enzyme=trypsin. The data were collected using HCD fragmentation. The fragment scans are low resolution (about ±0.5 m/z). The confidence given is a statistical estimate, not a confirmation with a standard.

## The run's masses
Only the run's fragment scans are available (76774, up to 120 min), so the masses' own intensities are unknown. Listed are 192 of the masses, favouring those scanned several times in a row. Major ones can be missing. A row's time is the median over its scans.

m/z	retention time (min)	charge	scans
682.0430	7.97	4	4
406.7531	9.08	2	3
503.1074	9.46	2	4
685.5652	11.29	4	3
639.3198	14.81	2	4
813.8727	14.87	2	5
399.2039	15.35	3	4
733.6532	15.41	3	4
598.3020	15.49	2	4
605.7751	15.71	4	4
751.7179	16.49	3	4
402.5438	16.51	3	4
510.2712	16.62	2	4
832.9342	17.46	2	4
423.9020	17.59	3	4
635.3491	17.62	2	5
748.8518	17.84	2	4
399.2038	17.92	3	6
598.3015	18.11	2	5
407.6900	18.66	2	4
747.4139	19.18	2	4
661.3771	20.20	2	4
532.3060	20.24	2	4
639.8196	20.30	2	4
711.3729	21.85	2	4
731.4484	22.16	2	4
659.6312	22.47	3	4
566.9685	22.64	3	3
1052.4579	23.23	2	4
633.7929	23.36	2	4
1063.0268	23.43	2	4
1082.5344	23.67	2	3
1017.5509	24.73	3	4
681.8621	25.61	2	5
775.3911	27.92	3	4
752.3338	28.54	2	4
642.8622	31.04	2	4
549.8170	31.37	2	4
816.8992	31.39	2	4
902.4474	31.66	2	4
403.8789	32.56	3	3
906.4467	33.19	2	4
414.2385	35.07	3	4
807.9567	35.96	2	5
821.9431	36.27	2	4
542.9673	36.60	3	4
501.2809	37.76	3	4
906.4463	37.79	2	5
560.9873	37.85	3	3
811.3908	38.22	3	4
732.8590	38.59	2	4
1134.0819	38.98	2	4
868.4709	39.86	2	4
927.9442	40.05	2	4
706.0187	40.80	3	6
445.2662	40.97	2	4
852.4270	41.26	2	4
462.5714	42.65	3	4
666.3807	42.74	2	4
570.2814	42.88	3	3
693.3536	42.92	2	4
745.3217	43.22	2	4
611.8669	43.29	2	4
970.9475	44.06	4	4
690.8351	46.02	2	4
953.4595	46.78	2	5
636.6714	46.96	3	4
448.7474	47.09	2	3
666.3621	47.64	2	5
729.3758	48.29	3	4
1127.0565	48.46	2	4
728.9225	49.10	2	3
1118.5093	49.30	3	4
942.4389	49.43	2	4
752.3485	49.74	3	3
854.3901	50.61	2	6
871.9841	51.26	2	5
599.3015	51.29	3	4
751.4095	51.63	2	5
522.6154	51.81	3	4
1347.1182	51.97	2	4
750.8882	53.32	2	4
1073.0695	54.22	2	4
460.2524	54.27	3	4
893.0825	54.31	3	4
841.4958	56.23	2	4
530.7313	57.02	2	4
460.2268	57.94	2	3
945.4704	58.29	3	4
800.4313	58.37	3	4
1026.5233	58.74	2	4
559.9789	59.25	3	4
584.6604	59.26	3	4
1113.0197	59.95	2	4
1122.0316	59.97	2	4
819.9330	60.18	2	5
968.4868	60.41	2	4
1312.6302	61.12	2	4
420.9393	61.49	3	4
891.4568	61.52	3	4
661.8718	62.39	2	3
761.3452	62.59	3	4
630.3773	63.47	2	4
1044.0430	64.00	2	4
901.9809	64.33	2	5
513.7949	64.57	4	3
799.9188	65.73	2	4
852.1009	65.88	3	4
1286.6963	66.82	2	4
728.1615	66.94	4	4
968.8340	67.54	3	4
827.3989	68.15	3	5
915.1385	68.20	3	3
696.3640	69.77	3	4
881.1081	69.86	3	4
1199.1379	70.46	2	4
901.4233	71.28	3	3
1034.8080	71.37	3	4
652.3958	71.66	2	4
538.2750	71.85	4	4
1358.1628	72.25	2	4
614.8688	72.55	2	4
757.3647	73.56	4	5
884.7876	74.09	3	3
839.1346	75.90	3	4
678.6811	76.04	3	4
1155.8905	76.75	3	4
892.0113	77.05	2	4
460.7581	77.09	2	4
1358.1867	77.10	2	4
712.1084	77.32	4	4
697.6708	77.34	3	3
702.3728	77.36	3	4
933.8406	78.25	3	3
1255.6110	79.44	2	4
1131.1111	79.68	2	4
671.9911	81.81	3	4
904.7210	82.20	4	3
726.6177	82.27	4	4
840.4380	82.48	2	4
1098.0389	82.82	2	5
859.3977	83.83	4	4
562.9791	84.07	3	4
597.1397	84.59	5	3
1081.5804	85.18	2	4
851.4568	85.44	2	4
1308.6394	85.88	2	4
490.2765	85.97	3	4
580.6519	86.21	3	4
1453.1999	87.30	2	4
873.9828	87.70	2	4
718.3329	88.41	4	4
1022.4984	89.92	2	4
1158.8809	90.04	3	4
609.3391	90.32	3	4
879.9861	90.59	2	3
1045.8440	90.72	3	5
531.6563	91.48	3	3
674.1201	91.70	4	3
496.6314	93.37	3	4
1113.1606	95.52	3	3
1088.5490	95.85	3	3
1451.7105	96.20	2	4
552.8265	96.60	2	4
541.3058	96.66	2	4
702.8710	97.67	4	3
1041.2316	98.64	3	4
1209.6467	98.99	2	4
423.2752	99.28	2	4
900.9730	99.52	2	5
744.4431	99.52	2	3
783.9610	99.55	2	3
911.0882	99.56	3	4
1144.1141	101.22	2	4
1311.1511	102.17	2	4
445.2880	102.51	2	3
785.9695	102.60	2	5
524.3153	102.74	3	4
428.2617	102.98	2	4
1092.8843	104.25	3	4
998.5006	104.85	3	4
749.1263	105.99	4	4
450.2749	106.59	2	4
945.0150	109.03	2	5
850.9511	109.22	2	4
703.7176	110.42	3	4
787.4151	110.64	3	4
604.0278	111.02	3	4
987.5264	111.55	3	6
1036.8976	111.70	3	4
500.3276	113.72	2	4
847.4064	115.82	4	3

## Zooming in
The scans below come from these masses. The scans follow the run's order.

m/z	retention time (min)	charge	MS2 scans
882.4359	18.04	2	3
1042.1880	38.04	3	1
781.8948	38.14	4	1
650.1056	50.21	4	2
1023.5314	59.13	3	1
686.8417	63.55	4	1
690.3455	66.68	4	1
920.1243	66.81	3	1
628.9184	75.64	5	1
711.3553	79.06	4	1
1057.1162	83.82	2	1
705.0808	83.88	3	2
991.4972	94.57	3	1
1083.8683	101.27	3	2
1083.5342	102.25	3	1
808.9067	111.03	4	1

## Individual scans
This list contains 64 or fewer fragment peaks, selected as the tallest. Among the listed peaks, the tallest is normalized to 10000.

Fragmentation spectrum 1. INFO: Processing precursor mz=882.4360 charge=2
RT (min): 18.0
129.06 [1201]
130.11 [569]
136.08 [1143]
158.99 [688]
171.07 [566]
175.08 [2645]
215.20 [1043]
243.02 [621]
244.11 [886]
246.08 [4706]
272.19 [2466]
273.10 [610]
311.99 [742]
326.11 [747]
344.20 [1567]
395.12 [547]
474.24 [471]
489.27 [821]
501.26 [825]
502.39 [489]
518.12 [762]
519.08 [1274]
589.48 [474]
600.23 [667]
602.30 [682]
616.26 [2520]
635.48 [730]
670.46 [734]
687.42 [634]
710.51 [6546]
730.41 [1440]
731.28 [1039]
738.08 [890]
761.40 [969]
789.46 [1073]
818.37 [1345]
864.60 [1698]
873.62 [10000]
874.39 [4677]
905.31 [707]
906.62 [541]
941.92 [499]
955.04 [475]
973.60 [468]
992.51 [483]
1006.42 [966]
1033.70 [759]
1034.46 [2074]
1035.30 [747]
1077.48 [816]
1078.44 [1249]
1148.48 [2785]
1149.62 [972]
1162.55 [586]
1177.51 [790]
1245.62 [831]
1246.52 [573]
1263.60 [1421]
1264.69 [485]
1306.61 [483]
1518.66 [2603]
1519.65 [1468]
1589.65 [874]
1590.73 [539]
Best match: SAADRDAAFEKINEAR
Estimated confidence: 0.99
Fragment annotation:
129.06 [1201] [unassigned]
130.11 [569] [unassigned]
136.08 [1143] [unassigned]
158.99 [688] [b2]
171.07 [566] [unassigned]
175.08 [2645] [y1]
215.20 [1043] [unassigned]
243.02 [621] [unassigned]
244.11 [886] [unassigned]
246.08 [4706] [y2]
272.19 [2466] [unassigned]
273.10 [610] [unassigned]
311.99 [742] [unassigned]
326.11 [747] [unassigned]
344.20 [1567] [unassigned]
395.12 [547] [unassigned]
474.24 [471] [unassigned]
489.27 [821] [y4]
501.26 [825] [b5]
502.39 [489] [unassigned]
518.12 [762] [unassigned]
519.08 [1274] [unassigned]
589.48 [474] [unassigned]
600.23 [667] [unassigned]
602.30 [682] [y5]
616.26 [2520] [b6]
635.48 [730] [unassigned]
670.46 [734] [unassigned]
687.42 [634] [b7]
710.51 [6546] [y12++]
730.41 [1440] [y6]
731.28 [1039] [unassigned]
738.08 [890] [unassigned]
761.40 [969] [unassigned]
789.46 [1073] [unassigned]
818.37 [1345] [unassigned]
864.60 [1698] [unassigned]
873.62 [10000] [precursor-H2O++]
874.39 [4677] [unassigned]
905.31 [707] [b9]
906.62 [541] [unassigned]
941.92 [499] [unassigned]
955.04 [475] [unassigned]
973.60 [468] [unassigned]
992.51 [483] [unassigned]
1006.42 [966] [y8]
1033.70 [759] [unassigned]
1034.46 [2074] [b10]
1035.30 [747] [b10 iso1]
1077.48 [816] [y9]
1078.44 [1249] [unassigned]
1148.48 [2785] [y10]
1149.62 [972] [y10 iso1]
1162.55 [586] [b11]
1177.51 [790] [unassigned]
1245.62 [831] [y11-H2O]
1246.52 [573] [unassigned]
1263.60 [1421] [y11]
1264.69 [485] [y11 iso1]
1306.61 [483] [unassigned]
1518.66 [2603] [b14]
1519.65 [1468] [b14 iso1]
1589.65 [874] [b15]
1590.73 [539] [b15 iso1]

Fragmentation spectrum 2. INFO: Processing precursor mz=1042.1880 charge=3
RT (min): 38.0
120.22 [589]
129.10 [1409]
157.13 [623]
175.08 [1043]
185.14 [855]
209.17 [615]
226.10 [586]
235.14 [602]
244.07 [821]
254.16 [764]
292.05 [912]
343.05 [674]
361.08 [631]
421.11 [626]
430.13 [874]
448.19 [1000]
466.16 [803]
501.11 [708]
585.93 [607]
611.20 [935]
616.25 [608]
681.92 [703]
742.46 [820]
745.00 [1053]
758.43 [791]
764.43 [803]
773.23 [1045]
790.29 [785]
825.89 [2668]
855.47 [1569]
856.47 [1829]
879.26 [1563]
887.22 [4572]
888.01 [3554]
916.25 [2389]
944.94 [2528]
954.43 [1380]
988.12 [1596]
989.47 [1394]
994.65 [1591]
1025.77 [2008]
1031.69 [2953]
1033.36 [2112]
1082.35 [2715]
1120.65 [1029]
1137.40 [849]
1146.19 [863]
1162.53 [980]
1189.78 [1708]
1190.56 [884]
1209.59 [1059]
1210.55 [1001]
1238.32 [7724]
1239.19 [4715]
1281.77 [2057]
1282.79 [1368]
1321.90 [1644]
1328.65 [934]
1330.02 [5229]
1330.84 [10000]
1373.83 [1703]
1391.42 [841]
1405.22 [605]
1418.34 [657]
Best match: SGFSSPSPSQTSSLGTAFTQHHRPVITGPR
Estimated confidence: 0.99
Fragment annotation:
120.22 [589] [imm(F)]
129.10 [1409] [unassigned]
157.13 [623] [y1-H2O]
175.08 [1043] [y1]
185.14 [855] [unassigned]
209.17 [615] [unassigned]
226.10 [586] [unassigned]
235.14 [602] [unassigned]
244.07 [821] [unassigned]
254.16 [764] [y2-H2O]
292.05 [912] [b3]
343.05 [674] [unassigned]
361.08 [631] [b4-H2O]
421.11 [626] [unassigned]
430.13 [874] [y4]
448.19 [1000] [b5-H2O or y8++]
466.16 [803] [b5]
501.11 [708] [unassigned]
585.93 [607] [unassigned]
611.20 [935] [unassigned]
616.25 [608] [unassigned]
681.92 [703] [unassigned]
742.46 [820] [unassigned]
745.00 [1053] [unassigned]
758.43 [791] [unassigned]
764.43 [803] [unassigned]
773.23 [1045] [unassigned]
790.29 [785] [unassigned]
825.89 [2668] [y23+++]
855.47 [1569] [unassigned]
856.47 [1829] [unassigned]
879.26 [1563] [unassigned]
887.22 [4572] [y25+++]
888.01 [3554] [unassigned]
916.25 [2389] [y26+++]
944.94 [2528] [y17++]
954.43 [1380] [unassigned]
988.12 [1596] [y18++]
989.47 [1394] [unassigned]
994.65 [1591] [unassigned]
1025.77 [2008] [unassigned]
1031.69 [2953] [y19++]
1033.36 [2112] [unassigned]
1082.35 [2715] [y20++]
1120.65 [1029] [unassigned]
1137.40 [849] [unassigned]
1146.19 [863] [y21++]
1162.53 [980] [unassigned]
1189.78 [1708] [y22++]
1190.56 [884] [unassigned]
1209.59 [1059] [a13]
1210.55 [1001] [unassigned]
1238.32 [7724] [y23++]
1239.19 [4715] [unassigned]
1281.77 [2057] [y24++]
1282.79 [1368] [unassigned]
1321.90 [1644] [unassigned]
1328.65 [934] [unassigned]
1330.02 [5229] [y25++]
1330.84 [10000] [unassigned]
1373.83 [1703] [y26++]
1391.42 [841] [unassigned]
1405.22 [605] [unassigned]
1418.34 [657] [b28-H2O++]

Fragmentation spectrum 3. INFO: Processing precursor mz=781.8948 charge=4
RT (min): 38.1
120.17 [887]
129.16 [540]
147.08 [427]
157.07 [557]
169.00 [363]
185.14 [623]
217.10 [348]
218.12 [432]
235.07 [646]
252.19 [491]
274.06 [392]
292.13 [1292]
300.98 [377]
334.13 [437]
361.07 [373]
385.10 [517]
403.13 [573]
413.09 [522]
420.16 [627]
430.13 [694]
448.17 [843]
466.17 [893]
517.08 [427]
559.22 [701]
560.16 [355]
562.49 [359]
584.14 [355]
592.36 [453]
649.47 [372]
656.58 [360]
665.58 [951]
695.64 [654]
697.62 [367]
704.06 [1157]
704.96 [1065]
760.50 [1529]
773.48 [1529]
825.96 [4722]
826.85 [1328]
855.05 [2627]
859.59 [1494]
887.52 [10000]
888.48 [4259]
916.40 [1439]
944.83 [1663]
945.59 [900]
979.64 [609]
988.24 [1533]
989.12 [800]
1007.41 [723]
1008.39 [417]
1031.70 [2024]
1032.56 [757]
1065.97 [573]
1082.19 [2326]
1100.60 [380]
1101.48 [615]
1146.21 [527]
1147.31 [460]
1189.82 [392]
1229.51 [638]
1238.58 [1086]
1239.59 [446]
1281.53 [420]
Same neutral mass as scan 2, at another charge and at about the same time. The peaks in common include that scan's y18++, y19++, y20++, y21++, y22++, y23++, y23+++ and y26+++.
Best match: SGFSSPSPSQTSSLGTAFTQHHRPVITGPR
Estimated confidence: 0.98
Fragment annotation:
120.17 [887] [imm(F)]
129.16 [540] [unassigned]
147.08 [427] [unassigned]
157.07 [557] [y1-H2O]
169.00 [363] [unassigned]
185.14 [623] [unassigned]
217.10 [348] [unassigned]
218.12 [432] [unassigned]
235.07 [646] [unassigned]
252.19 [491] [unassigned]
274.06 [392] [b3-H2O]
292.13 [1292] [b3]
300.98 [377] [unassigned]
334.13 [437] [unassigned]
361.07 [373] [unassigned]
385.10 [517] [unassigned]
403.13 [573] [unassigned]
413.09 [522] [unassigned]
420.16 [627] [unassigned]
430.13 [694] [y4]
448.17 [843] [b5-H2O or y8++]
466.17 [893] [b5]
517.08 [427] [unassigned]
559.22 [701] [unassigned]
560.16 [355] [unassigned]
562.49 [359] [unassigned]
584.14 [355] [unassigned]
592.36 [453] [unassigned]
649.47 [372] [y11++]
656.58 [360] [unassigned]
665.58 [951] [unassigned]
695.64 [654] [unassigned]
697.62 [367] [unassigned]
704.06 [1157] [unassigned]
704.96 [1065] [unassigned]
760.50 [1529] [unassigned]
773.48 [1529] [y13++]
825.96 [4722] [y23+++]
826.85 [1328] [unassigned]
855.05 [2627] [b18-H2O++ or y24+++]
859.59 [1494] [y15++]
887.52 [10000] [y25+++ or y16++]
888.48 [4259] [unassigned]
916.40 [1439] [y26+++]
944.83 [1663] [y17++]
945.59 [900] [unassigned]
979.64 [609] [unassigned]
988.24 [1533] [y18++]
989.12 [800] [unassigned]
1007.41 [723] [unassigned]
1008.39 [417] [unassigned]
1031.70 [2024] [y19++]
1032.56 [757] [unassigned]
1065.97 [573] [unassigned]
1082.19 [2326] [y20++]
1100.60 [380] [unassigned]
1101.48 [615] [unassigned]
1146.21 [527] [y21++]
1147.31 [460] [unassigned]
1189.82 [392] [y22++]
1229.51 [638] [unassigned]
1238.58 [1086] [y23++]
1239.59 [446] [unassigned]
1281.53 [420] [unassigned]

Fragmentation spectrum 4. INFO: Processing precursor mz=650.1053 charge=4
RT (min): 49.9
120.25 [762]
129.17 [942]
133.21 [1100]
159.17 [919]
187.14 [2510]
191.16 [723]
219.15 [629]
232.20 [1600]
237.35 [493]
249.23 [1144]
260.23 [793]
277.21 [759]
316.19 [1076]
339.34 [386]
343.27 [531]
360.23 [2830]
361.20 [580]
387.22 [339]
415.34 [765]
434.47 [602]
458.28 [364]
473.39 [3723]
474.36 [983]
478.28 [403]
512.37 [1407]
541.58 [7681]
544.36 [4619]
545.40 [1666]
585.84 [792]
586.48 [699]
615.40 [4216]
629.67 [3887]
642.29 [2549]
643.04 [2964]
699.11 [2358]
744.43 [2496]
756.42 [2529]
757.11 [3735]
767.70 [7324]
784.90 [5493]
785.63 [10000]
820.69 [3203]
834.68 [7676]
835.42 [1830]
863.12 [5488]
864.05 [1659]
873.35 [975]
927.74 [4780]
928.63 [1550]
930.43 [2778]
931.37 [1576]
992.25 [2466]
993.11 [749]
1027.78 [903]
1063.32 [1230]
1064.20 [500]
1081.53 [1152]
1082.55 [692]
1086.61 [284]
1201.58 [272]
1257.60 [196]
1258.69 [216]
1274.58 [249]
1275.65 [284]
Best match: unknown

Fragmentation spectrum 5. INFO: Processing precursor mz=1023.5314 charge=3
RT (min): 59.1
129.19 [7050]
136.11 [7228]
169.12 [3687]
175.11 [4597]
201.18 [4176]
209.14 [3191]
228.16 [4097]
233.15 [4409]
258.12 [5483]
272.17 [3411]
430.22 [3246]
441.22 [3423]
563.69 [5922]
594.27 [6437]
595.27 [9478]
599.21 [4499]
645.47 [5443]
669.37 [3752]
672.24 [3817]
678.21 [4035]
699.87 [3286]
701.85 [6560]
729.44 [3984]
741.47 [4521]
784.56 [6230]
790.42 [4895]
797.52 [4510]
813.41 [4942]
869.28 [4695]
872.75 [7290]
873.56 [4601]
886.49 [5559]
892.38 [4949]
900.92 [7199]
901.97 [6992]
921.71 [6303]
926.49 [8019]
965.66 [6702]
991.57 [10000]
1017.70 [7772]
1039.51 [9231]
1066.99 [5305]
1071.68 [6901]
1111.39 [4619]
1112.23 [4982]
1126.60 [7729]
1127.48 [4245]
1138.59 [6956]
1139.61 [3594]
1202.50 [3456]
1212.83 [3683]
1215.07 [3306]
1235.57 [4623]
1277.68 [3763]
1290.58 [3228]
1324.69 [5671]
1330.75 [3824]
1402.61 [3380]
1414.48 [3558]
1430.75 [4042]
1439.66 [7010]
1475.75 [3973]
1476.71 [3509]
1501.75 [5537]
Best match: AHALFTRDVDYIVKDGEVIIVDEHTGR
Estimated confidence: 0.99
Fragment annotation:
129.19 [7050] [unassigned]
136.11 [7228] [imm(Y)]
169.12 [3687] [unassigned]
175.11 [4597] [y1]
201.18 [4176] [unassigned]
209.14 [3191] [b2]
228.16 [4097] [unassigned]
233.15 [4409] [unassigned]
258.12 [5483] [unassigned]
272.17 [3411] [unassigned]
430.22 [3246] [unassigned]
441.22 [3423] [unassigned]
563.69 [5922] [unassigned]
594.27 [6437] [y16+++]
595.27 [9478] [unassigned]
599.21 [4499] [y5]
645.47 [5443] [b11++]
669.37 [3752] [unassigned]
672.24 [3817] [unassigned]
678.21 [4035] [unassigned]
699.87 [3286] [unassigned]
701.85 [6560] [b12++]
729.44 [3984] [unassigned]
741.47 [4521] [unassigned]
784.56 [6230] [y14++]
790.42 [4895] [unassigned]
797.52 [4510] [b7]
813.41 [4942] [y7]
869.28 [4695] [unassigned]
872.75 [7290] [unassigned]
873.56 [4601] [unassigned]
886.49 [5559] [unassigned]
892.38 [4949] [unassigned]
900.92 [7199] [unassigned]
901.97 [6992] [unassigned]
921.71 [6303] [unassigned]
926.49 [8019] [y8]
965.66 [6702] [unassigned]
991.57 [10000] [unassigned]
1017.70 [7772] [precursor-H2O+++]
1039.51 [9231] [y9]
1066.99 [5305] [unassigned]
1071.68 [6901] [unassigned]
1111.39 [4619] [unassigned]
1112.23 [4982] [unassigned]
1126.60 [7729] [b10]
1127.48 [4245] [b10 iso1]
1138.59 [6956] [y10]
1139.61 [3594] [y10 iso1]
1202.50 [3456] [unassigned]
1212.83 [3683] [unassigned]
1215.07 [3306] [y21++]
1235.57 [4623] [b22++]
1277.68 [3763] [unassigned]
1290.58 [3228] [unassigned]
1324.69 [5671] [y12]
1330.75 [3824] [unassigned]
1402.61 [3380] [b12]
1414.48 [3558] [unassigned]
1430.75 [4042] [y25++]
1439.66 [7010] [y13]
1475.75 [3973] [unassigned]
1476.71 [3509] [unassigned]
1501.75 [5537] [b13]

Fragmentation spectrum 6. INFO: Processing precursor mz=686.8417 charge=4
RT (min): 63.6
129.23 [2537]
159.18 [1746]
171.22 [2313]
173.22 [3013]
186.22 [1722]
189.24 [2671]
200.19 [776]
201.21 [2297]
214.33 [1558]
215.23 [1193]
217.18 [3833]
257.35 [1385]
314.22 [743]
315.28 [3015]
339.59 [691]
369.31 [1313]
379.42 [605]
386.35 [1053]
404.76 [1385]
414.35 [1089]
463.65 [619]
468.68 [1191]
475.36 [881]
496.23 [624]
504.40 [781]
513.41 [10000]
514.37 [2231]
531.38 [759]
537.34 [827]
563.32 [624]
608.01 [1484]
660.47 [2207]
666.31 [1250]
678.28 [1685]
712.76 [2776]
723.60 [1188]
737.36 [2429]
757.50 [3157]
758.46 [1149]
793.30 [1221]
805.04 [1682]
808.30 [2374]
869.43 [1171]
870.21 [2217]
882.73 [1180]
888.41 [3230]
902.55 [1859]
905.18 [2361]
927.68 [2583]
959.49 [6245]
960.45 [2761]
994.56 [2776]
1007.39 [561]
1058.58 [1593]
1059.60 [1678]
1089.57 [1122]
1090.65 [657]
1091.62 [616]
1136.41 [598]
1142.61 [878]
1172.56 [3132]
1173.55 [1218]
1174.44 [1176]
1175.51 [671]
Best match: GHQDVEAAQAEYVEKFANPFPAAVR
Estimated confidence: 0.99
Fragment annotation:
129.23 [2537] [unassigned]
159.18 [1746] [unassigned]
171.22 [2313] [unassigned]
173.22 [3013] [y3++]
186.22 [1722] [unassigned]
189.24 [2671] [unassigned]
200.19 [776] [unassigned]
201.21 [2297] [unassigned]
214.33 [1558] [unassigned]
215.23 [1193] [unassigned]
217.18 [3833] [unassigned]
257.35 [1385] [unassigned]
314.22 [743] [unassigned]
315.28 [3015] [unassigned]
339.59 [691] [unassigned]
369.31 [1313] [b7++]
379.42 [605] [y7++]
386.35 [1053] [unassigned]
404.76 [1385] [b8++]
414.35 [1089] [unassigned]
463.65 [619] [unassigned]
468.68 [1191] [b9++]
475.36 [881] [unassigned]
496.23 [624] [unassigned]
504.40 [781] [b10++]
513.41 [10000] [y5]
514.37 [2231] [y5 iso1]
531.38 [759] [unassigned]
537.34 [827] [b5]
563.32 [624] [unassigned]
608.01 [1484] [unassigned]
660.47 [2207] [y6]
666.31 [1250] [b6]
678.28 [1685] [unassigned]
712.76 [2776] [unassigned]
723.60 [1188] [y13++]
737.36 [2429] [b7]
757.50 [3157] [y7]
758.46 [1149] [y7 iso1]
793.30 [1221] [unassigned]
805.04 [1682] [y14++]
808.30 [2374] [b8 or y22+++]
869.43 [1171] [y15++]
870.21 [2217] [unassigned]
882.73 [1180] [unassigned]
888.41 [3230] [unassigned]
902.55 [1859] [unassigned]
905.18 [2361] [y16++]
927.68 [2583] [unassigned]
959.49 [6245] [unassigned]
960.45 [2761] [unassigned]
994.56 [2776] [b18++]
1007.39 [561] [b10]
1058.58 [1593] [unassigned]
1059.60 [1678] [unassigned]
1089.57 [1122] [y10]
1090.65 [657] [y10 iso1]
1091.62 [616] [unassigned]
1136.41 [598] [b11]
1142.61 [878] [unassigned]
1172.56 [3132] [unassigned]
1173.55 [1218] [unassigned]
1174.44 [1176] [unassigned]
1175.51 [671] [unassigned]

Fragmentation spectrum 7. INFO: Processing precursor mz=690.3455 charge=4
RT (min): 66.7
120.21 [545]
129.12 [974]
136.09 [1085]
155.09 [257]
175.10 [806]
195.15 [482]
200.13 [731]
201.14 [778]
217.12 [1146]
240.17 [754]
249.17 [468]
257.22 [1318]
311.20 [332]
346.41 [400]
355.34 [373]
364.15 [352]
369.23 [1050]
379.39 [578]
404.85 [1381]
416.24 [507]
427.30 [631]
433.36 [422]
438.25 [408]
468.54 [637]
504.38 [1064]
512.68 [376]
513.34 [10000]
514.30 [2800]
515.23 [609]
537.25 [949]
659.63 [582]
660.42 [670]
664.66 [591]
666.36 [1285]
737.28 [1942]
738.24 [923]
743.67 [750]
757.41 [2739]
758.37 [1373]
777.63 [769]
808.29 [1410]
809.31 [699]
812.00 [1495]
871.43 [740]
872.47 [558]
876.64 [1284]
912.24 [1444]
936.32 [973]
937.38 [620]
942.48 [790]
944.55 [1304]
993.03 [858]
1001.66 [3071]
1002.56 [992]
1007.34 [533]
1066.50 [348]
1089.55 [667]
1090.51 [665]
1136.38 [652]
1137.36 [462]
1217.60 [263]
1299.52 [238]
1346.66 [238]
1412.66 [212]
Best match: unassigned

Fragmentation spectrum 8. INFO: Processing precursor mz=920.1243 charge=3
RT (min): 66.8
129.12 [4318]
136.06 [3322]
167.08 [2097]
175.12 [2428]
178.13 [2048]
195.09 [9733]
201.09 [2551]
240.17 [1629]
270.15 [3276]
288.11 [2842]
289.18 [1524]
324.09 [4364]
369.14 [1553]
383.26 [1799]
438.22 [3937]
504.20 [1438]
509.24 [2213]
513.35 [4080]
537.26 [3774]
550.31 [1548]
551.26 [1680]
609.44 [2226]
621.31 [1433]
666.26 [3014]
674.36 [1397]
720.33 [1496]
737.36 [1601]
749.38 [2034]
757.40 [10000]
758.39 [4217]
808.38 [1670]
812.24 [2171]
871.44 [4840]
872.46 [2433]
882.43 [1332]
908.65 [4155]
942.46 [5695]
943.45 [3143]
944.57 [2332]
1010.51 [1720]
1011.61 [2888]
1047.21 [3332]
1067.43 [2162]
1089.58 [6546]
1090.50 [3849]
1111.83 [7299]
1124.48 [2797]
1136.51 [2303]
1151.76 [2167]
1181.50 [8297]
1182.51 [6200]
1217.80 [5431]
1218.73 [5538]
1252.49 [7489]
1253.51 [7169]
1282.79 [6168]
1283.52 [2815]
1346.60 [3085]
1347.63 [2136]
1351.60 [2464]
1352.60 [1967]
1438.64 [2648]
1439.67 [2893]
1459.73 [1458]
Best match: none found

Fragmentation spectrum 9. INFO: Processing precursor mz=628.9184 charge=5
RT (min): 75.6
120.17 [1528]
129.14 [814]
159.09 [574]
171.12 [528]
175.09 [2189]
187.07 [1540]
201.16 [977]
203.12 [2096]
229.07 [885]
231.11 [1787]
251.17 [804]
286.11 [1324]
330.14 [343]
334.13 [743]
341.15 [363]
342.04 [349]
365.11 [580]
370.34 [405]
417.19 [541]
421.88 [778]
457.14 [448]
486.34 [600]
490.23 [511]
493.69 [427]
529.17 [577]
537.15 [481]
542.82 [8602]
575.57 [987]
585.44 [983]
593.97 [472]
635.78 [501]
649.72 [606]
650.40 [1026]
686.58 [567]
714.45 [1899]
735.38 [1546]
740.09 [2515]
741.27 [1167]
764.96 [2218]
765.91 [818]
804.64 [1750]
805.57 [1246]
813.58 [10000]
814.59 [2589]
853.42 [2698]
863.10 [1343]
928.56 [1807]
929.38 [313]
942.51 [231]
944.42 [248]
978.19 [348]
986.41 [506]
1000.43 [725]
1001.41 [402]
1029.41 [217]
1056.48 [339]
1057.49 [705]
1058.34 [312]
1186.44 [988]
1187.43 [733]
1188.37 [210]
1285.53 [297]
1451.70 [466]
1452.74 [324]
Best match: LHNMEDLFGEVMVPTEEVVEIRGGQRR
Estimated confidence: 0.99
Fragment annotation:
120.17 [1528] [imm(F)]
129.14 [814] [unassigned]
159.09 [574] [unassigned]
171.12 [528] [unassigned]
175.09 [2189] [y1]
187.07 [1540] [unassigned]
201.16 [977] [unassigned]
203.12 [2096] [unassigned]
229.07 [885] [unassigned]
231.11 [1787] [unassigned]
251.17 [804] [b2]
286.11 [1324] [unassigned]
330.14 [343] [unassigned]
334.13 [743] [unassigned]
341.15 [363] [unassigned]
342.04 [349] [unassigned]
365.11 [580] [b3]
370.34 [405] [unassigned]
417.19 [541] [unassigned]
421.88 [778] [y7++]
457.14 [448] [unassigned]
486.34 [600] [y8++]
490.23 [511] [unassigned]
493.69 [427] [unassigned]
529.17 [577] [b9++]
537.15 [481] [unassigned]
542.82 [8602] [y14+++]
575.57 [987] [y15+++]
585.44 [983] [y10++]
593.97 [472] [b10++]
635.78 [501] [unassigned]
649.72 [606] [unassigned]
650.40 [1026] [unassigned]
686.58 [567] [unassigned]
714.45 [1899] [y12++ or y19+++]
735.38 [1546] [unassigned]
740.09 [2515] [b6]
741.27 [1167] [b6 iso1]
764.96 [2218] [y13++]
765.91 [818] [unassigned]
804.64 [1750] [y14-H2O++]
805.57 [1246] [unassigned]
813.58 [10000] [y14++]
814.59 [2589] [unassigned]
853.42 [2698] [b7]
863.10 [1343] [y15++]
928.56 [1807] [y16++]
929.38 [313] [unassigned]
942.51 [231] [unassigned]
944.42 [248] [unassigned]
978.19 [348] [unassigned]
986.41 [506] [b17++]
1000.43 [725] [b8]
1001.41 [402] [b8 iso1]
1029.41 [217] [a9]
1056.48 [339] [unassigned]
1057.49 [705] [b9]
1058.34 [312] [b9 iso1]
1186.44 [988] [b10]
1187.43 [733] [b10 iso1]
1188.37 [210] [unassigned]
1285.53 [297] [b11]
1451.70 [466] [unassigned]
1452.74 [324] [unassigned]

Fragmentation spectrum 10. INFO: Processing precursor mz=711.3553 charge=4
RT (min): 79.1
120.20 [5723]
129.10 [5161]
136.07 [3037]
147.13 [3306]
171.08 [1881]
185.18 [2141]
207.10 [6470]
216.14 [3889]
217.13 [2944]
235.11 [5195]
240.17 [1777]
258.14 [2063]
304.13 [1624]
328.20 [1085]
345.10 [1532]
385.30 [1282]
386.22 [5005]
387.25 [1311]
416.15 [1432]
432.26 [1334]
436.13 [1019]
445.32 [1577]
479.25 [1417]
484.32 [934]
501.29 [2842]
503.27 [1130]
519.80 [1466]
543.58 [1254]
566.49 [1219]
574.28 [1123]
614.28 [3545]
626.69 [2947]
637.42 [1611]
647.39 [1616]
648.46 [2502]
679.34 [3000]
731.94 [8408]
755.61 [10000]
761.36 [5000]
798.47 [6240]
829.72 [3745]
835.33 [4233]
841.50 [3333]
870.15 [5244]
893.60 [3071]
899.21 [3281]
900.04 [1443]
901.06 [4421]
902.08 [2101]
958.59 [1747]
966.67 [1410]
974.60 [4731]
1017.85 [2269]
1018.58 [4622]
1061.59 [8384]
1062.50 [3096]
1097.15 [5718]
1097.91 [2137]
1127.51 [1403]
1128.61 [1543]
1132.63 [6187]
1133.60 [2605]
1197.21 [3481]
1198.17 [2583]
Best match: FSSQEAASSFGDDRLLIEKFIDNPR
Estimated confidence: 0.99
Fragment annotation:
120.20 [5723] [imm(F)]
129.10 [5161] [unassigned]
136.07 [3037] [unassigned]
147.13 [3306] [unassigned]
171.08 [1881] [unassigned]
185.18 [2141] [unassigned]
207.10 [6470] [a2]
216.14 [3889] [unassigned]
217.13 [2944] [unassigned]
235.11 [5195] [b2]
240.17 [1777] [unassigned]
258.14 [2063] [unassigned]
304.13 [1624] [b3-H2O]
328.20 [1085] [unassigned]
345.10 [1532] [unassigned]
385.30 [1282] [unassigned]
386.22 [5005] [y3]
387.25 [1311] [y3 iso1]
416.15 [1432] [unassigned]
432.26 [1334] [b4-H2O]
436.13 [1019] [unassigned]
445.32 [1577] [y7++]
479.25 [1417] [unassigned]
484.32 [934] [y4-NH3]
501.29 [2842] [y4]
503.27 [1130] [unassigned]
519.80 [1466] [unassigned]
543.58 [1254] [unassigned]
566.49 [1219] [y9++]
574.28 [1123] [unassigned]
614.28 [3545] [y5]
626.69 [2947] [unassigned]
637.42 [1611] [unassigned]
647.39 [1616] [unassigned]
648.46 [2502] [unassigned]
679.34 [3000] [y17+++ or y11++]
731.94 [8408] [y19+++]
755.61 [10000] [y20+++]
761.36 [5000] [y6]
798.47 [6240] [y21+++]
829.72 [3745] [unassigned]
835.33 [4233] [unassigned]
841.50 [3333] [unassigned]
870.15 [5244] [y23+++]
893.60 [3071] [unassigned]
899.21 [3281] [y24+++]
900.04 [1443] [unassigned]
901.06 [4421] [y15++]
902.08 [2101] [unassigned]
958.59 [1747] [unassigned]
966.67 [1410] [unassigned]
974.60 [4731] [y16++]
1017.85 [2269] [y17++]
1018.58 [4622] [y8]
1061.59 [8384] [y18++]
1062.50 [3096] [unassigned]
1097.15 [5718] [y19++]
1097.91 [2137] [unassigned]
1127.51 [1403] [unassigned]
1128.61 [1543] [unassigned]
1132.63 [6187] [y20++]
1133.60 [2605] [unassigned]
1197.21 [3481] [y21++]
1198.17 [2583] [unassigned]

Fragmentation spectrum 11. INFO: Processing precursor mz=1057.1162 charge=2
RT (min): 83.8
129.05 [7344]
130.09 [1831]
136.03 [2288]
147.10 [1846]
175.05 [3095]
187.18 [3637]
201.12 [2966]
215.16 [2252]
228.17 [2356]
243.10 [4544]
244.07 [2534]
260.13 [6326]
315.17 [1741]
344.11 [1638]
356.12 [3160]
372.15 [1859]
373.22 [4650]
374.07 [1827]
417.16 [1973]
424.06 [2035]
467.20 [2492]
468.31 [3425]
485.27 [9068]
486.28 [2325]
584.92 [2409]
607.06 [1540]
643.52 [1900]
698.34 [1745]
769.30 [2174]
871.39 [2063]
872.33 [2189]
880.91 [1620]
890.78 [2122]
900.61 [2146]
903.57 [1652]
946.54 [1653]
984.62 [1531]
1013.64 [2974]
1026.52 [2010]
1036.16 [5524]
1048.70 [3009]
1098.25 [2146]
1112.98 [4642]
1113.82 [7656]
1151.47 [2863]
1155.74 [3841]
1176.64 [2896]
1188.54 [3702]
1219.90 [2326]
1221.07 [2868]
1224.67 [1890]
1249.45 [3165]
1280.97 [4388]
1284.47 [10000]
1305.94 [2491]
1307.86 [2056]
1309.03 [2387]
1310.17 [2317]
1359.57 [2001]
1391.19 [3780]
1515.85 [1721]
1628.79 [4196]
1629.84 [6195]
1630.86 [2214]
Best match: LNKEPIIEYLNSNIVLLK
Estimated confidence: 0.99
Fragment annotation:
129.05 [7344] [y1-H2O]
130.09 [1831] [unassigned]
136.03 [2288] [imm(Y)]
147.10 [1846] [y1]
175.05 [3095] [unassigned]
187.18 [3637] [unassigned]
201.12 [2966] [unassigned]
215.16 [2252] [unassigned]
228.17 [2356] [b2]
243.10 [4544] [unassigned]
244.07 [2534] [unassigned]
260.13 [6326] [y2]
315.17 [1741] [unassigned]
344.11 [1638] [unassigned]
356.12 [3160] [b3]
372.15 [1859] [unassigned]
373.22 [4650] [y3]
374.07 [1827] [unassigned]
417.16 [1973] [unassigned]
424.06 [2035] [unassigned]
467.20 [2492] [b4-H2O]
468.31 [3425] [b4-NH3]
485.27 [9068] [b4]
486.28 [2325] [b4 iso1]
584.92 [2409] [unassigned]
607.06 [1540] [unassigned]
643.52 [1900] [unassigned]
698.34 [1745] [unassigned]
769.30 [2174] [y7-NH3]
871.39 [2063] [unassigned]
872.33 [2189] [unassigned]
880.91 [1620] [unassigned]
890.78 [2122] [unassigned]
900.61 [2146] [y8]
903.57 [1652] [unassigned]
946.54 [1653] [unassigned]
984.62 [1531] [unassigned]
1013.64 [2974] [y9]
1026.52 [2010] [unassigned]
1036.16 [5524] [unassigned]
1048.70 [3009] [unassigned]
1098.25 [2146] [unassigned]
1112.98 [4642] [unassigned]
1113.82 [7656] [unassigned]
1151.47 [2863] [unassigned]
1155.74 [3841] [unassigned]
1176.64 [2896] [y10]
1188.54 [3702] [unassigned]
1219.90 [2326] [unassigned]
1221.07 [2868] [unassigned]
1224.67 [1890] [unassigned]
1249.45 [3165] [unassigned]
1280.97 [4388] [unassigned]
1284.47 [10000] [unassigned]
1305.94 [2491] [unassigned]
1307.86 [2056] [unassigned]
1309.03 [2387] [unassigned]
1310.17 [2317] [unassigned]
1359.57 [2001] [unassigned]
1391.19 [3780] [unassigned]
1515.85 [1721] [unassigned]
1628.79 [4196] [y14]
1629.84 [6195] [unassigned]
1630.86 [2214] [unassigned]

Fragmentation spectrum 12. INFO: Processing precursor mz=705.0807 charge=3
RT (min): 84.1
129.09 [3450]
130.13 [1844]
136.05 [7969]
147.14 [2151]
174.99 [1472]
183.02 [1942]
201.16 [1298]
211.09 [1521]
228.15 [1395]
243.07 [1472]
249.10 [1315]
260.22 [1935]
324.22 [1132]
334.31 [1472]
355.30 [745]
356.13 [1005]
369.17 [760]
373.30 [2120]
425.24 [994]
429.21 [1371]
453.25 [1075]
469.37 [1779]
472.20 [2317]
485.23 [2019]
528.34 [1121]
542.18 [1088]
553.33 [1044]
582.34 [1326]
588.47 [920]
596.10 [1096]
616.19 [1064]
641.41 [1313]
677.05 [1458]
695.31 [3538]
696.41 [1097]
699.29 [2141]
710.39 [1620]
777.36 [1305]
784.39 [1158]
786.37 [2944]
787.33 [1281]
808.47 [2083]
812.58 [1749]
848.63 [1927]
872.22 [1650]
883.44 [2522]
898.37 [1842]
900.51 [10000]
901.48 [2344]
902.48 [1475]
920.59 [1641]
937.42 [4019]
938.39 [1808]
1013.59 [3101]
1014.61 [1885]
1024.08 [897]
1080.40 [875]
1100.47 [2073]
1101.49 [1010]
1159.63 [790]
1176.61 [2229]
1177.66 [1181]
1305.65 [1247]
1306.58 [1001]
The same neutral mass as scan 11, at another charge and at about the same time. The peaks in common include scan 11's b3, b4, y1, y2, y3, y8, y9 and y10.
Best match: LNKEPIIEYLNSNIVLLK
Estimated confidence: 0.99
Fragment annotation:
129.09 [3450] [y1-H2O]
130.13 [1844] [unassigned]
136.05 [7969] [imm(Y)]
147.14 [2151] [y1]
174.99 [1472] [unassigned]
183.02 [1942] [unassigned]
201.16 [1298] [unassigned]
211.09 [1521] [b2-NH3]
228.15 [1395] [b2]
243.07 [1472] [b4++ or y2-NH3]
249.10 [1315] [unassigned]
260.22 [1935] [y2]
324.22 [1132] [unassigned]
334.31 [1472] [unassigned]
355.30 [745] [y3-H2O]
356.13 [1005] [b3]
369.17 [760] [unassigned]
373.30 [2120] [y3]
425.24 [994] [unassigned]
429.21 [1371] [unassigned]
453.25 [1075] [unassigned]
469.37 [1779] [b8++]
472.20 [2317] [y4]
485.23 [2019] [b4]
528.34 [1121] [unassigned]
542.18 [1088] [unassigned]
553.33 [1044] [unassigned]
582.34 [1326] [b5]
588.47 [920] [unassigned]
596.10 [1096] [unassigned]
616.19 [1064] [unassigned]
641.41 [1313] [unassigned]
677.05 [1458] [unassigned]
695.31 [3538] [b6]
696.41 [1097] [b6 iso1]
699.29 [2141] [unassigned]
710.39 [1620] [y12++]
777.36 [1305] [unassigned]
784.39 [1158] [unassigned]
786.37 [2944] [y7]
787.33 [1281] [y7 iso1]
808.47 [2083] [b7]
812.58 [1749] [b14-H2O++]
848.63 [1927] [unassigned]
872.22 [1650] [unassigned]
883.44 [2522] [y8-NH3]
898.37 [1842] [unassigned]
900.51 [10000] [y8]
901.48 [2344] [y8 iso1]
902.48 [1475] [unassigned]
920.59 [1641] [unassigned]
937.42 [4019] [b8]
938.39 [1808] [b8 iso1]
1013.59 [3101] [y9]
1014.61 [1885] [y9 iso1]
1024.08 [897] [unassigned]
1080.40 [875] [unassigned]
1100.47 [2073] [b9]
1101.49 [1010] [b9 iso1]
1159.63 [790] [y10-NH3]
1176.61 [2229] [y10]
1177.66 [1181] [y10 iso1]
1305.65 [1247] [y11]
1306.58 [1001] [y11 iso1]

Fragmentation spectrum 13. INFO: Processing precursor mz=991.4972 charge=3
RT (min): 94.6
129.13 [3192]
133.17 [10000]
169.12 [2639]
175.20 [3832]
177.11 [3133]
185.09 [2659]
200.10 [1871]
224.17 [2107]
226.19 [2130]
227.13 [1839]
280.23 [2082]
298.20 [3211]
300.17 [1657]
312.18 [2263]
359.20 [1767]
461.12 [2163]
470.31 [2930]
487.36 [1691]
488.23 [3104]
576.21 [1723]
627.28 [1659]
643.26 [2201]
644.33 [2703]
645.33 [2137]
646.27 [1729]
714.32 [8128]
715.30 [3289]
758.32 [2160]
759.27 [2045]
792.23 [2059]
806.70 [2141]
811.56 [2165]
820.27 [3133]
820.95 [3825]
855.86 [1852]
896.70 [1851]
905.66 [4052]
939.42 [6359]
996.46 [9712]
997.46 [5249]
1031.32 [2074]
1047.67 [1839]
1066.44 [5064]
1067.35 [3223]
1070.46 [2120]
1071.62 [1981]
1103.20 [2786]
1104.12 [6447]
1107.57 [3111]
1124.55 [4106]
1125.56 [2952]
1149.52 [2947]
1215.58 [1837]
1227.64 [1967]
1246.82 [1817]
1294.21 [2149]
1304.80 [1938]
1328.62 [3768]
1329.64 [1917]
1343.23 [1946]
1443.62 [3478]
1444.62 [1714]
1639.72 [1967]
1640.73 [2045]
Best match: AIPTVYLFQN[Deamidated]GQPVDGFQGPQPEEAIR
Estimated confidence: 0.60
Not ruled out: AIPTVYLFQNGQPVDGFQ[Deamidated]GPQPEEAIR [0.15]; AIPTVYLFQNGQPVDGFQGPQPEEAIR picked at isotope +1 [0.05]; AIPTVYLFQNGQ[Deamidated]PVDGFQGPQPEEAIR [0.05]
Fragment annotation, assuming the first:
129.13 [3192] [unassigned]
133.17 [10000] [unassigned]
169.12 [2639] [unassigned]
175.20 [3832] [y1]
177.11 [3133] [unassigned]
185.09 [2659] [b2]
200.10 [1871] [unassigned]
224.17 [2107] [unassigned]
226.19 [2130] [unassigned]
227.13 [1839] [unassigned]
280.23 [2082] [unassigned]
298.20 [3211] [unassigned]
300.17 [1657] [unassigned]
312.18 [2263] [unassigned]
359.20 [1767] [y3]
461.12 [2163] [unassigned]
470.31 [2930] [y8++ or y4-H2O]
487.36 [1691] [unassigned]
488.23 [3104] [y4]
576.21 [1723] [unassigned]
627.28 [1659] [b6-H2O]
643.26 [2201] [unassigned]
644.33 [2703] [unassigned]
645.33 [2137] [unassigned]
646.27 [1729] [unassigned]
714.32 [8128] [y6]
715.30 [3289] [y6 iso1]
758.32 [2160] [b7]
759.27 [2045] [unassigned]
792.23 [2059] [unassigned]
806.70 [2141] [unassigned]
811.56 [2165] [y15-H2O++]
820.27 [3133] [y15++]
820.95 [3825] [unassigned]
855.86 [1852] [unassigned]
896.70 [1851] [unassigned]
905.66 [4052] [unassigned]
939.42 [6359] [y8]
996.46 [9712] [y9]
997.46 [5249] [y9 iso1]
1031.32 [2074] [unassigned]
1047.67 [1839] [unassigned]
1066.44 [5064] [b20++]
1067.35 [3223] [unassigned]
1070.46 [2120] [unassigned]
1071.62 [1981] [unassigned]
1103.20 [2786] [unassigned]
1104.12 [6447] [unassigned]
1107.57 [3111] [unassigned]
1124.55 [4106] [y10]
1125.56 [2952] [y10 iso1]
1149.52 [2947] [unassigned]
1215.58 [1837] [unassigned]
1227.64 [1967] [unassigned]
1246.82 [1817] [unassigned]
1294.21 [2149] [unassigned]
1304.80 [1938] [unassigned]
1328.62 [3768] [y12]
1329.64 [1917] [y12 iso1]
1343.23 [1946] [b25++]
1443.62 [3478] [y13]
1444.62 [1714] [y13 iso1]
1639.72 [1967] [y15]
1640.73 [2045] [y15 iso1]

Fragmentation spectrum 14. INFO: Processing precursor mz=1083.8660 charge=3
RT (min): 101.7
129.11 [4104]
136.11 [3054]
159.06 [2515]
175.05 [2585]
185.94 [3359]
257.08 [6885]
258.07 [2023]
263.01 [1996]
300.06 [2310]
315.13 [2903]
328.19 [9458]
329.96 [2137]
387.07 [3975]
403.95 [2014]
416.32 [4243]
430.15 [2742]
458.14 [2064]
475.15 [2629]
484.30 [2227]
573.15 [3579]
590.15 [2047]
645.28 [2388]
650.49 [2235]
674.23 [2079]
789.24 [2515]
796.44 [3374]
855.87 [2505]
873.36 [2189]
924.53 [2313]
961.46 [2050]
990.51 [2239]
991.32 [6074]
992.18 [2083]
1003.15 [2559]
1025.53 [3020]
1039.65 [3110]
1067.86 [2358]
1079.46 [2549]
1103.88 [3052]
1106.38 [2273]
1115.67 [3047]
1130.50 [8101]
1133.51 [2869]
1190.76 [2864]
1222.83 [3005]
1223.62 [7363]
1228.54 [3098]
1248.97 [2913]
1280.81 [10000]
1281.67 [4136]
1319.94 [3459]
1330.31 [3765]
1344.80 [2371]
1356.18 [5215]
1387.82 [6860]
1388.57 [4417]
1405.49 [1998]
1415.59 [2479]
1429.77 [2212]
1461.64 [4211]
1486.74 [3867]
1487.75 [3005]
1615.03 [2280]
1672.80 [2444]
Best match: AANAFDVDGETAAMLVSVAM[Oxidation]NDDQPIAVLKR picked at isotope +1
Estimated confidence: 0.40
Fragment annotation:
129.11 [4104] [unassigned]
136.11 [3054] [unassigned]
159.06 [2515] [unassigned]
175.05 [2585] [y1]
185.94 [3359] [unassigned]
257.08 [6885] [b3]
258.07 [2023] [unassigned]
263.01 [1996] [unassigned]
300.06 [2310] [unassigned]
315.13 [2903] [unassigned]
328.19 [9458] [b4]
329.96 [2137] [unassigned]
387.07 [3975] [unassigned]
403.95 [2014] [unassigned]
416.32 [4243] [y3]
430.15 [2742] [unassigned]
458.14 [2064] [b5-NH3]
475.15 [2629] [b5]
484.30 [2227] [unassigned]
573.15 [3579] [unassigned]
590.15 [2047] [b6]
645.28 [2388] [unassigned]
650.49 [2235] [unassigned]
674.23 [2079] [unassigned]
789.24 [2515] [b16++]
796.44 [3374] [y7]
855.87 [2505] [unassigned]
873.36 [2189] [unassigned]
924.53 [2313] [y8]
961.46 [2050] [unassigned]
990.51 [2239] [b10]
991.32 [6074] [b20++]
992.18 [2083] [unassigned]
1003.15 [2559] [unassigned]
1025.53 [3020] [unassigned]
1039.65 [3110] [y9]
1067.86 [2358] [unassigned]
1079.46 [2549] [y20++]
1103.88 [3052] [unassigned]
1106.38 [2273] [unassigned]
1115.67 [3047] [unassigned]
1130.50 [8101] [y21++]
1133.51 [2869] [unassigned]
1190.76 [2864] [unassigned]
1222.83 [3005] [unassigned]
1223.62 [7363] [y23++]
1228.54 [3098] [unassigned]
1248.97 [2913] [unassigned]
1280.81 [10000] [y24++]
1281.67 [4136] [unassigned]
1319.94 [3459] [unassigned]
1330.31 [3765] [y25++]
1344.80 [2371] [unassigned]
1356.18 [5215] [unassigned]
1387.82 [6860] [y26++]
1388.57 [4417] [unassigned]
1405.49 [1998] [unassigned]
1415.59 [2479] [y12]
1429.77 [2212] [unassigned]
1461.64 [4211] [y27++]
1486.74 [3867] [y13]
1487.75 [3005] [y13 iso1]
1615.03 [2280] [unassigned]
1672.80 [2444] [y15]

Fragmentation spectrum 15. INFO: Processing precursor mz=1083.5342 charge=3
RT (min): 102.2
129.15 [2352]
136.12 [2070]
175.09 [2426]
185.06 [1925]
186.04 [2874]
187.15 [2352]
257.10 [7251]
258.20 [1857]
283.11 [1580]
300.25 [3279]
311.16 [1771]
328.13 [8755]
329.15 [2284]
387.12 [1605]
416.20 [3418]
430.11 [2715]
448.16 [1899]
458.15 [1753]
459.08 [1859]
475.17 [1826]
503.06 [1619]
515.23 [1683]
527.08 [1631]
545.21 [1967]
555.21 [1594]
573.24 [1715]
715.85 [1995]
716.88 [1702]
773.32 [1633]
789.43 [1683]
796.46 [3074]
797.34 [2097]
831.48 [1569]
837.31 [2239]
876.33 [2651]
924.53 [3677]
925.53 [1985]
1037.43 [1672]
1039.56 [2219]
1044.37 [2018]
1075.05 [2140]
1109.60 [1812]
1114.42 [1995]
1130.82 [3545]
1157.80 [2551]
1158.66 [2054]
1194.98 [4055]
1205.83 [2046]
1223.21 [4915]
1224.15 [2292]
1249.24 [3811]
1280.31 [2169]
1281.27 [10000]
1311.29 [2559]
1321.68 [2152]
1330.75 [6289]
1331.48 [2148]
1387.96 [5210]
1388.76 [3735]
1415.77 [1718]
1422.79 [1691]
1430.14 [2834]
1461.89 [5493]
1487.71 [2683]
Best match: AANAFDVDGETAAMLVSVAM[Oxidation]NDDQPIAVLKR
Estimated confidence: 0.95
Not ruled out: AANAFDVDGETAAM[Oxidation]LVSVAMNDDQPIAVLKR [0.05]
These differ only in where the modification sits.
Fragment annotation, assuming the first:
129.15 [2352] [b3++]
136.12 [2070] [unassigned]
175.09 [2426] [y1]
185.06 [1925] [unassigned]
186.04 [2874] [unassigned]
187.15 [2352] [unassigned]
257.10 [7251] [b3]
258.20 [1857] [unassigned]
283.11 [1580] [unassigned]
300.25 [3279] [unassigned]
311.16 [1771] [b4-NH3]
328.13 [8755] [b4]
329.15 [2284] [unassigned]
387.12 [1605] [unassigned]
416.20 [3418] [y3]
430.11 [2715] [unassigned]
448.16 [1899] [unassigned]
458.15 [1753] [b5-NH3]
459.08 [1859] [unassigned]
475.17 [1826] [b5]
503.06 [1619] [unassigned]
515.23 [1683] [y4]
527.08 [1631] [unassigned]
545.21 [1967] [unassigned]
555.21 [1594] [unassigned]
573.24 [1715] [unassigned]
715.85 [1995] [unassigned]
716.88 [1702] [unassigned]
773.32 [1633] [unassigned]
789.43 [1683] [unassigned]
796.46 [3074] [y7]
797.34 [2097] [unassigned]
831.48 [1569] [unassigned]
837.31 [2239] [y15++]
876.33 [2651] [unassigned]
924.53 [3677] [y8]
925.53 [1985] [y8 iso1]
1037.43 [1672] [unassigned]
1039.56 [2219] [y9]
1044.37 [2018] [y19++]
1075.05 [2140] [unassigned]
1109.60 [1812] [unassigned]
1114.42 [1995] [unassigned]
1130.82 [3545] [unassigned]
1157.80 [2551] [unassigned]
1158.66 [2054] [unassigned]
1194.98 [4055] [y22++]
1205.83 [2046] [unassigned]
1223.21 [4915] [y23++]
1224.15 [2292] [unassigned]
1249.24 [3811] [unassigned]
1280.31 [2169] [unassigned]
1281.27 [10000] [unassigned]
1311.29 [2559] [unassigned]
1321.68 [2152] [unassigned]
1330.75 [6289] [unassigned]
1331.48 [2148] [unassigned]
1387.96 [5210] [y26++]
1388.76 [3735] [unassigned]
1415.77 [1718] [y12]
1422.79 [1691] [unassigned]
1430.14 [2834] [unassigned]
1461.89 [5493] [unassigned]
1487.71 [2683] [y28-H2O++]

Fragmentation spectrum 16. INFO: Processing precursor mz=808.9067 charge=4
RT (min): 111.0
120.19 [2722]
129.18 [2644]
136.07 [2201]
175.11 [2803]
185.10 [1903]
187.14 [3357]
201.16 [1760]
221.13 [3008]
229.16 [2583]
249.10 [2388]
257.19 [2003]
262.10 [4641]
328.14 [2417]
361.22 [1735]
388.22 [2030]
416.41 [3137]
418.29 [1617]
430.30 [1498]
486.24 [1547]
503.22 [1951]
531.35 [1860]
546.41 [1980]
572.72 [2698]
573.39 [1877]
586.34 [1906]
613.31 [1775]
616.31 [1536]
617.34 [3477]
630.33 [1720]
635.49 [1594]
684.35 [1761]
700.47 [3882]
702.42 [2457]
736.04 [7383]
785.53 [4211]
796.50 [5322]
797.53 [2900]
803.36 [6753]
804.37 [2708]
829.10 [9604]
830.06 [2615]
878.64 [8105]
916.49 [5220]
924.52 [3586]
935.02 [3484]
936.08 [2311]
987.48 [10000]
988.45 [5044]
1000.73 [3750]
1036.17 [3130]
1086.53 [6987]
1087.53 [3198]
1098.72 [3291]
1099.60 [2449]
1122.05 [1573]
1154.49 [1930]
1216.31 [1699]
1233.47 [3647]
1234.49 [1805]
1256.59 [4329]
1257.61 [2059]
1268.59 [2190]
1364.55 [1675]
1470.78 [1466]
Relative to scan 15, the neutral mass is about 15.98 Da lighter. The peaks in common include scan 15's b3, b3++, b4, y1, y3, y7 and y8. Shifted by that mass, divided by the ion's charge: that scan's y15++ to 829.10, y19++ to 1036.17.
Best match: AANAFDVDGETAAMLVSVAMNDDQPIAVLKR
Estimated confidence: 0.99
Fragment annotation:
120.19 [2722] [imm(F)]
129.18 [2644] [b3++]
136.07 [2201] [unassigned]
175.11 [2803] [y1]
185.10 [1903] [unassigned]
187.14 [3357] [unassigned]
201.16 [1760] [unassigned]
221.13 [3008] [unassigned]
229.16 [2583] [a3]
249.10 [2388] [unassigned]
257.19 [2003] [b3]
262.10 [4641] [unassigned]
328.14 [2417] [b4]
361.22 [1735] [unassigned]
388.22 [2030] [unassigned]
416.41 [3137] [y3]
418.29 [1617] [unassigned]
430.30 [1498] [unassigned]
486.24 [1547] [unassigned]
503.22 [1951] [unassigned]
531.35 [1860] [unassigned]
546.41 [1980] [b11++]
572.72 [2698] [unassigned]
573.39 [1877] [unassigned]
586.34 [1906] [y5]
613.31 [1775] [unassigned]
616.31 [1536] [unassigned]
617.34 [3477] [unassigned]
630.33 [1720] [unassigned]
635.49 [1594] [unassigned]
684.35 [1761] [unassigned]
700.47 [3882] [y12++]
702.42 [2457] [unassigned]
736.04 [7383] [y13++]
785.53 [4211] [y14++ or y22-H2O+++]
796.50 [5322] [y7]
797.53 [2900] [y7 iso1]
803.36 [6753] [unassigned]
804.37 [2708] [unassigned]
829.10 [9604] [y15++]
830.06 [2615] [unassigned]
878.64 [8105] [y16++]
916.49 [5220] [unassigned]
924.52 [3586] [y8]
935.02 [3484] [y17++]
936.08 [2311] [unassigned]
987.48 [10000] [unassigned]
988.45 [5044] [unassigned]
1000.73 [3750] [y18++]
1036.17 [3130] [y19++]
1086.53 [6987] [unassigned]
1087.53 [3198] [unassigned]
1098.72 [3291] [unassigned]
1099.60 [2449] [unassigned]
1122.05 [1573] [y21++]
1154.49 [1930] [y10]
1216.31 [1699] [unassigned]
1233.47 [3647] [b13]
1234.49 [1805] [b13 iso1]
1256.59 [4329] [unassigned]
1257.61 [2059] [unassigned]
1268.59 [2190] [y11]
1364.55 [1675] [b14]
1470.78 [1466] [y13]

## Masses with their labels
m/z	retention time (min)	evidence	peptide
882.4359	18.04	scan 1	SAADRDAAFEKINEAR
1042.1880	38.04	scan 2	SGFSSPSPSQTSSLGTAFTQHHRPVITGPR
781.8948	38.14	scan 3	SGFSSPSPSQTSSLGTAFTQHHRPVITGPR
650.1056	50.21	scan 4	unknown
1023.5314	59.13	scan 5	AHALFTRDVDYIVKDGEVIIVDEHTGR
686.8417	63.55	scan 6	GHQDVEAAQAEYVEKFANPFPAAVR
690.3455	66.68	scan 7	unknown
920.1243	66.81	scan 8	unknown
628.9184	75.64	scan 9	LHNMEDLFGEVMVPTEEVVEIRGGQRR
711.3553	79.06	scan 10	FSSQEAASSFGDDRLLIEKFIDNPR
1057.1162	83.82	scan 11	LNKEPIIEYLNSNIVLLK
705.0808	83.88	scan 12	LNKEPIIEYLNSNIVLLK
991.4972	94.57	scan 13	AIPTVYLFQN[Deamidated]GQPVDGFQGPQPEEAIR (modification uncertain)
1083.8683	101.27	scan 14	AANAFDVDGETAAMLVSVAM[Oxidation]NDDQPIAVLKR picked at isotope +1 (only a guess)
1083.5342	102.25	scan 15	AANAFDVDGETAAMLVSVAM[Oxidation]NDDQPIAVLKR (site uncertain)
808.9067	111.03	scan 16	AANAFDVDGETAAMLVSVAMNDDQPIAVLKR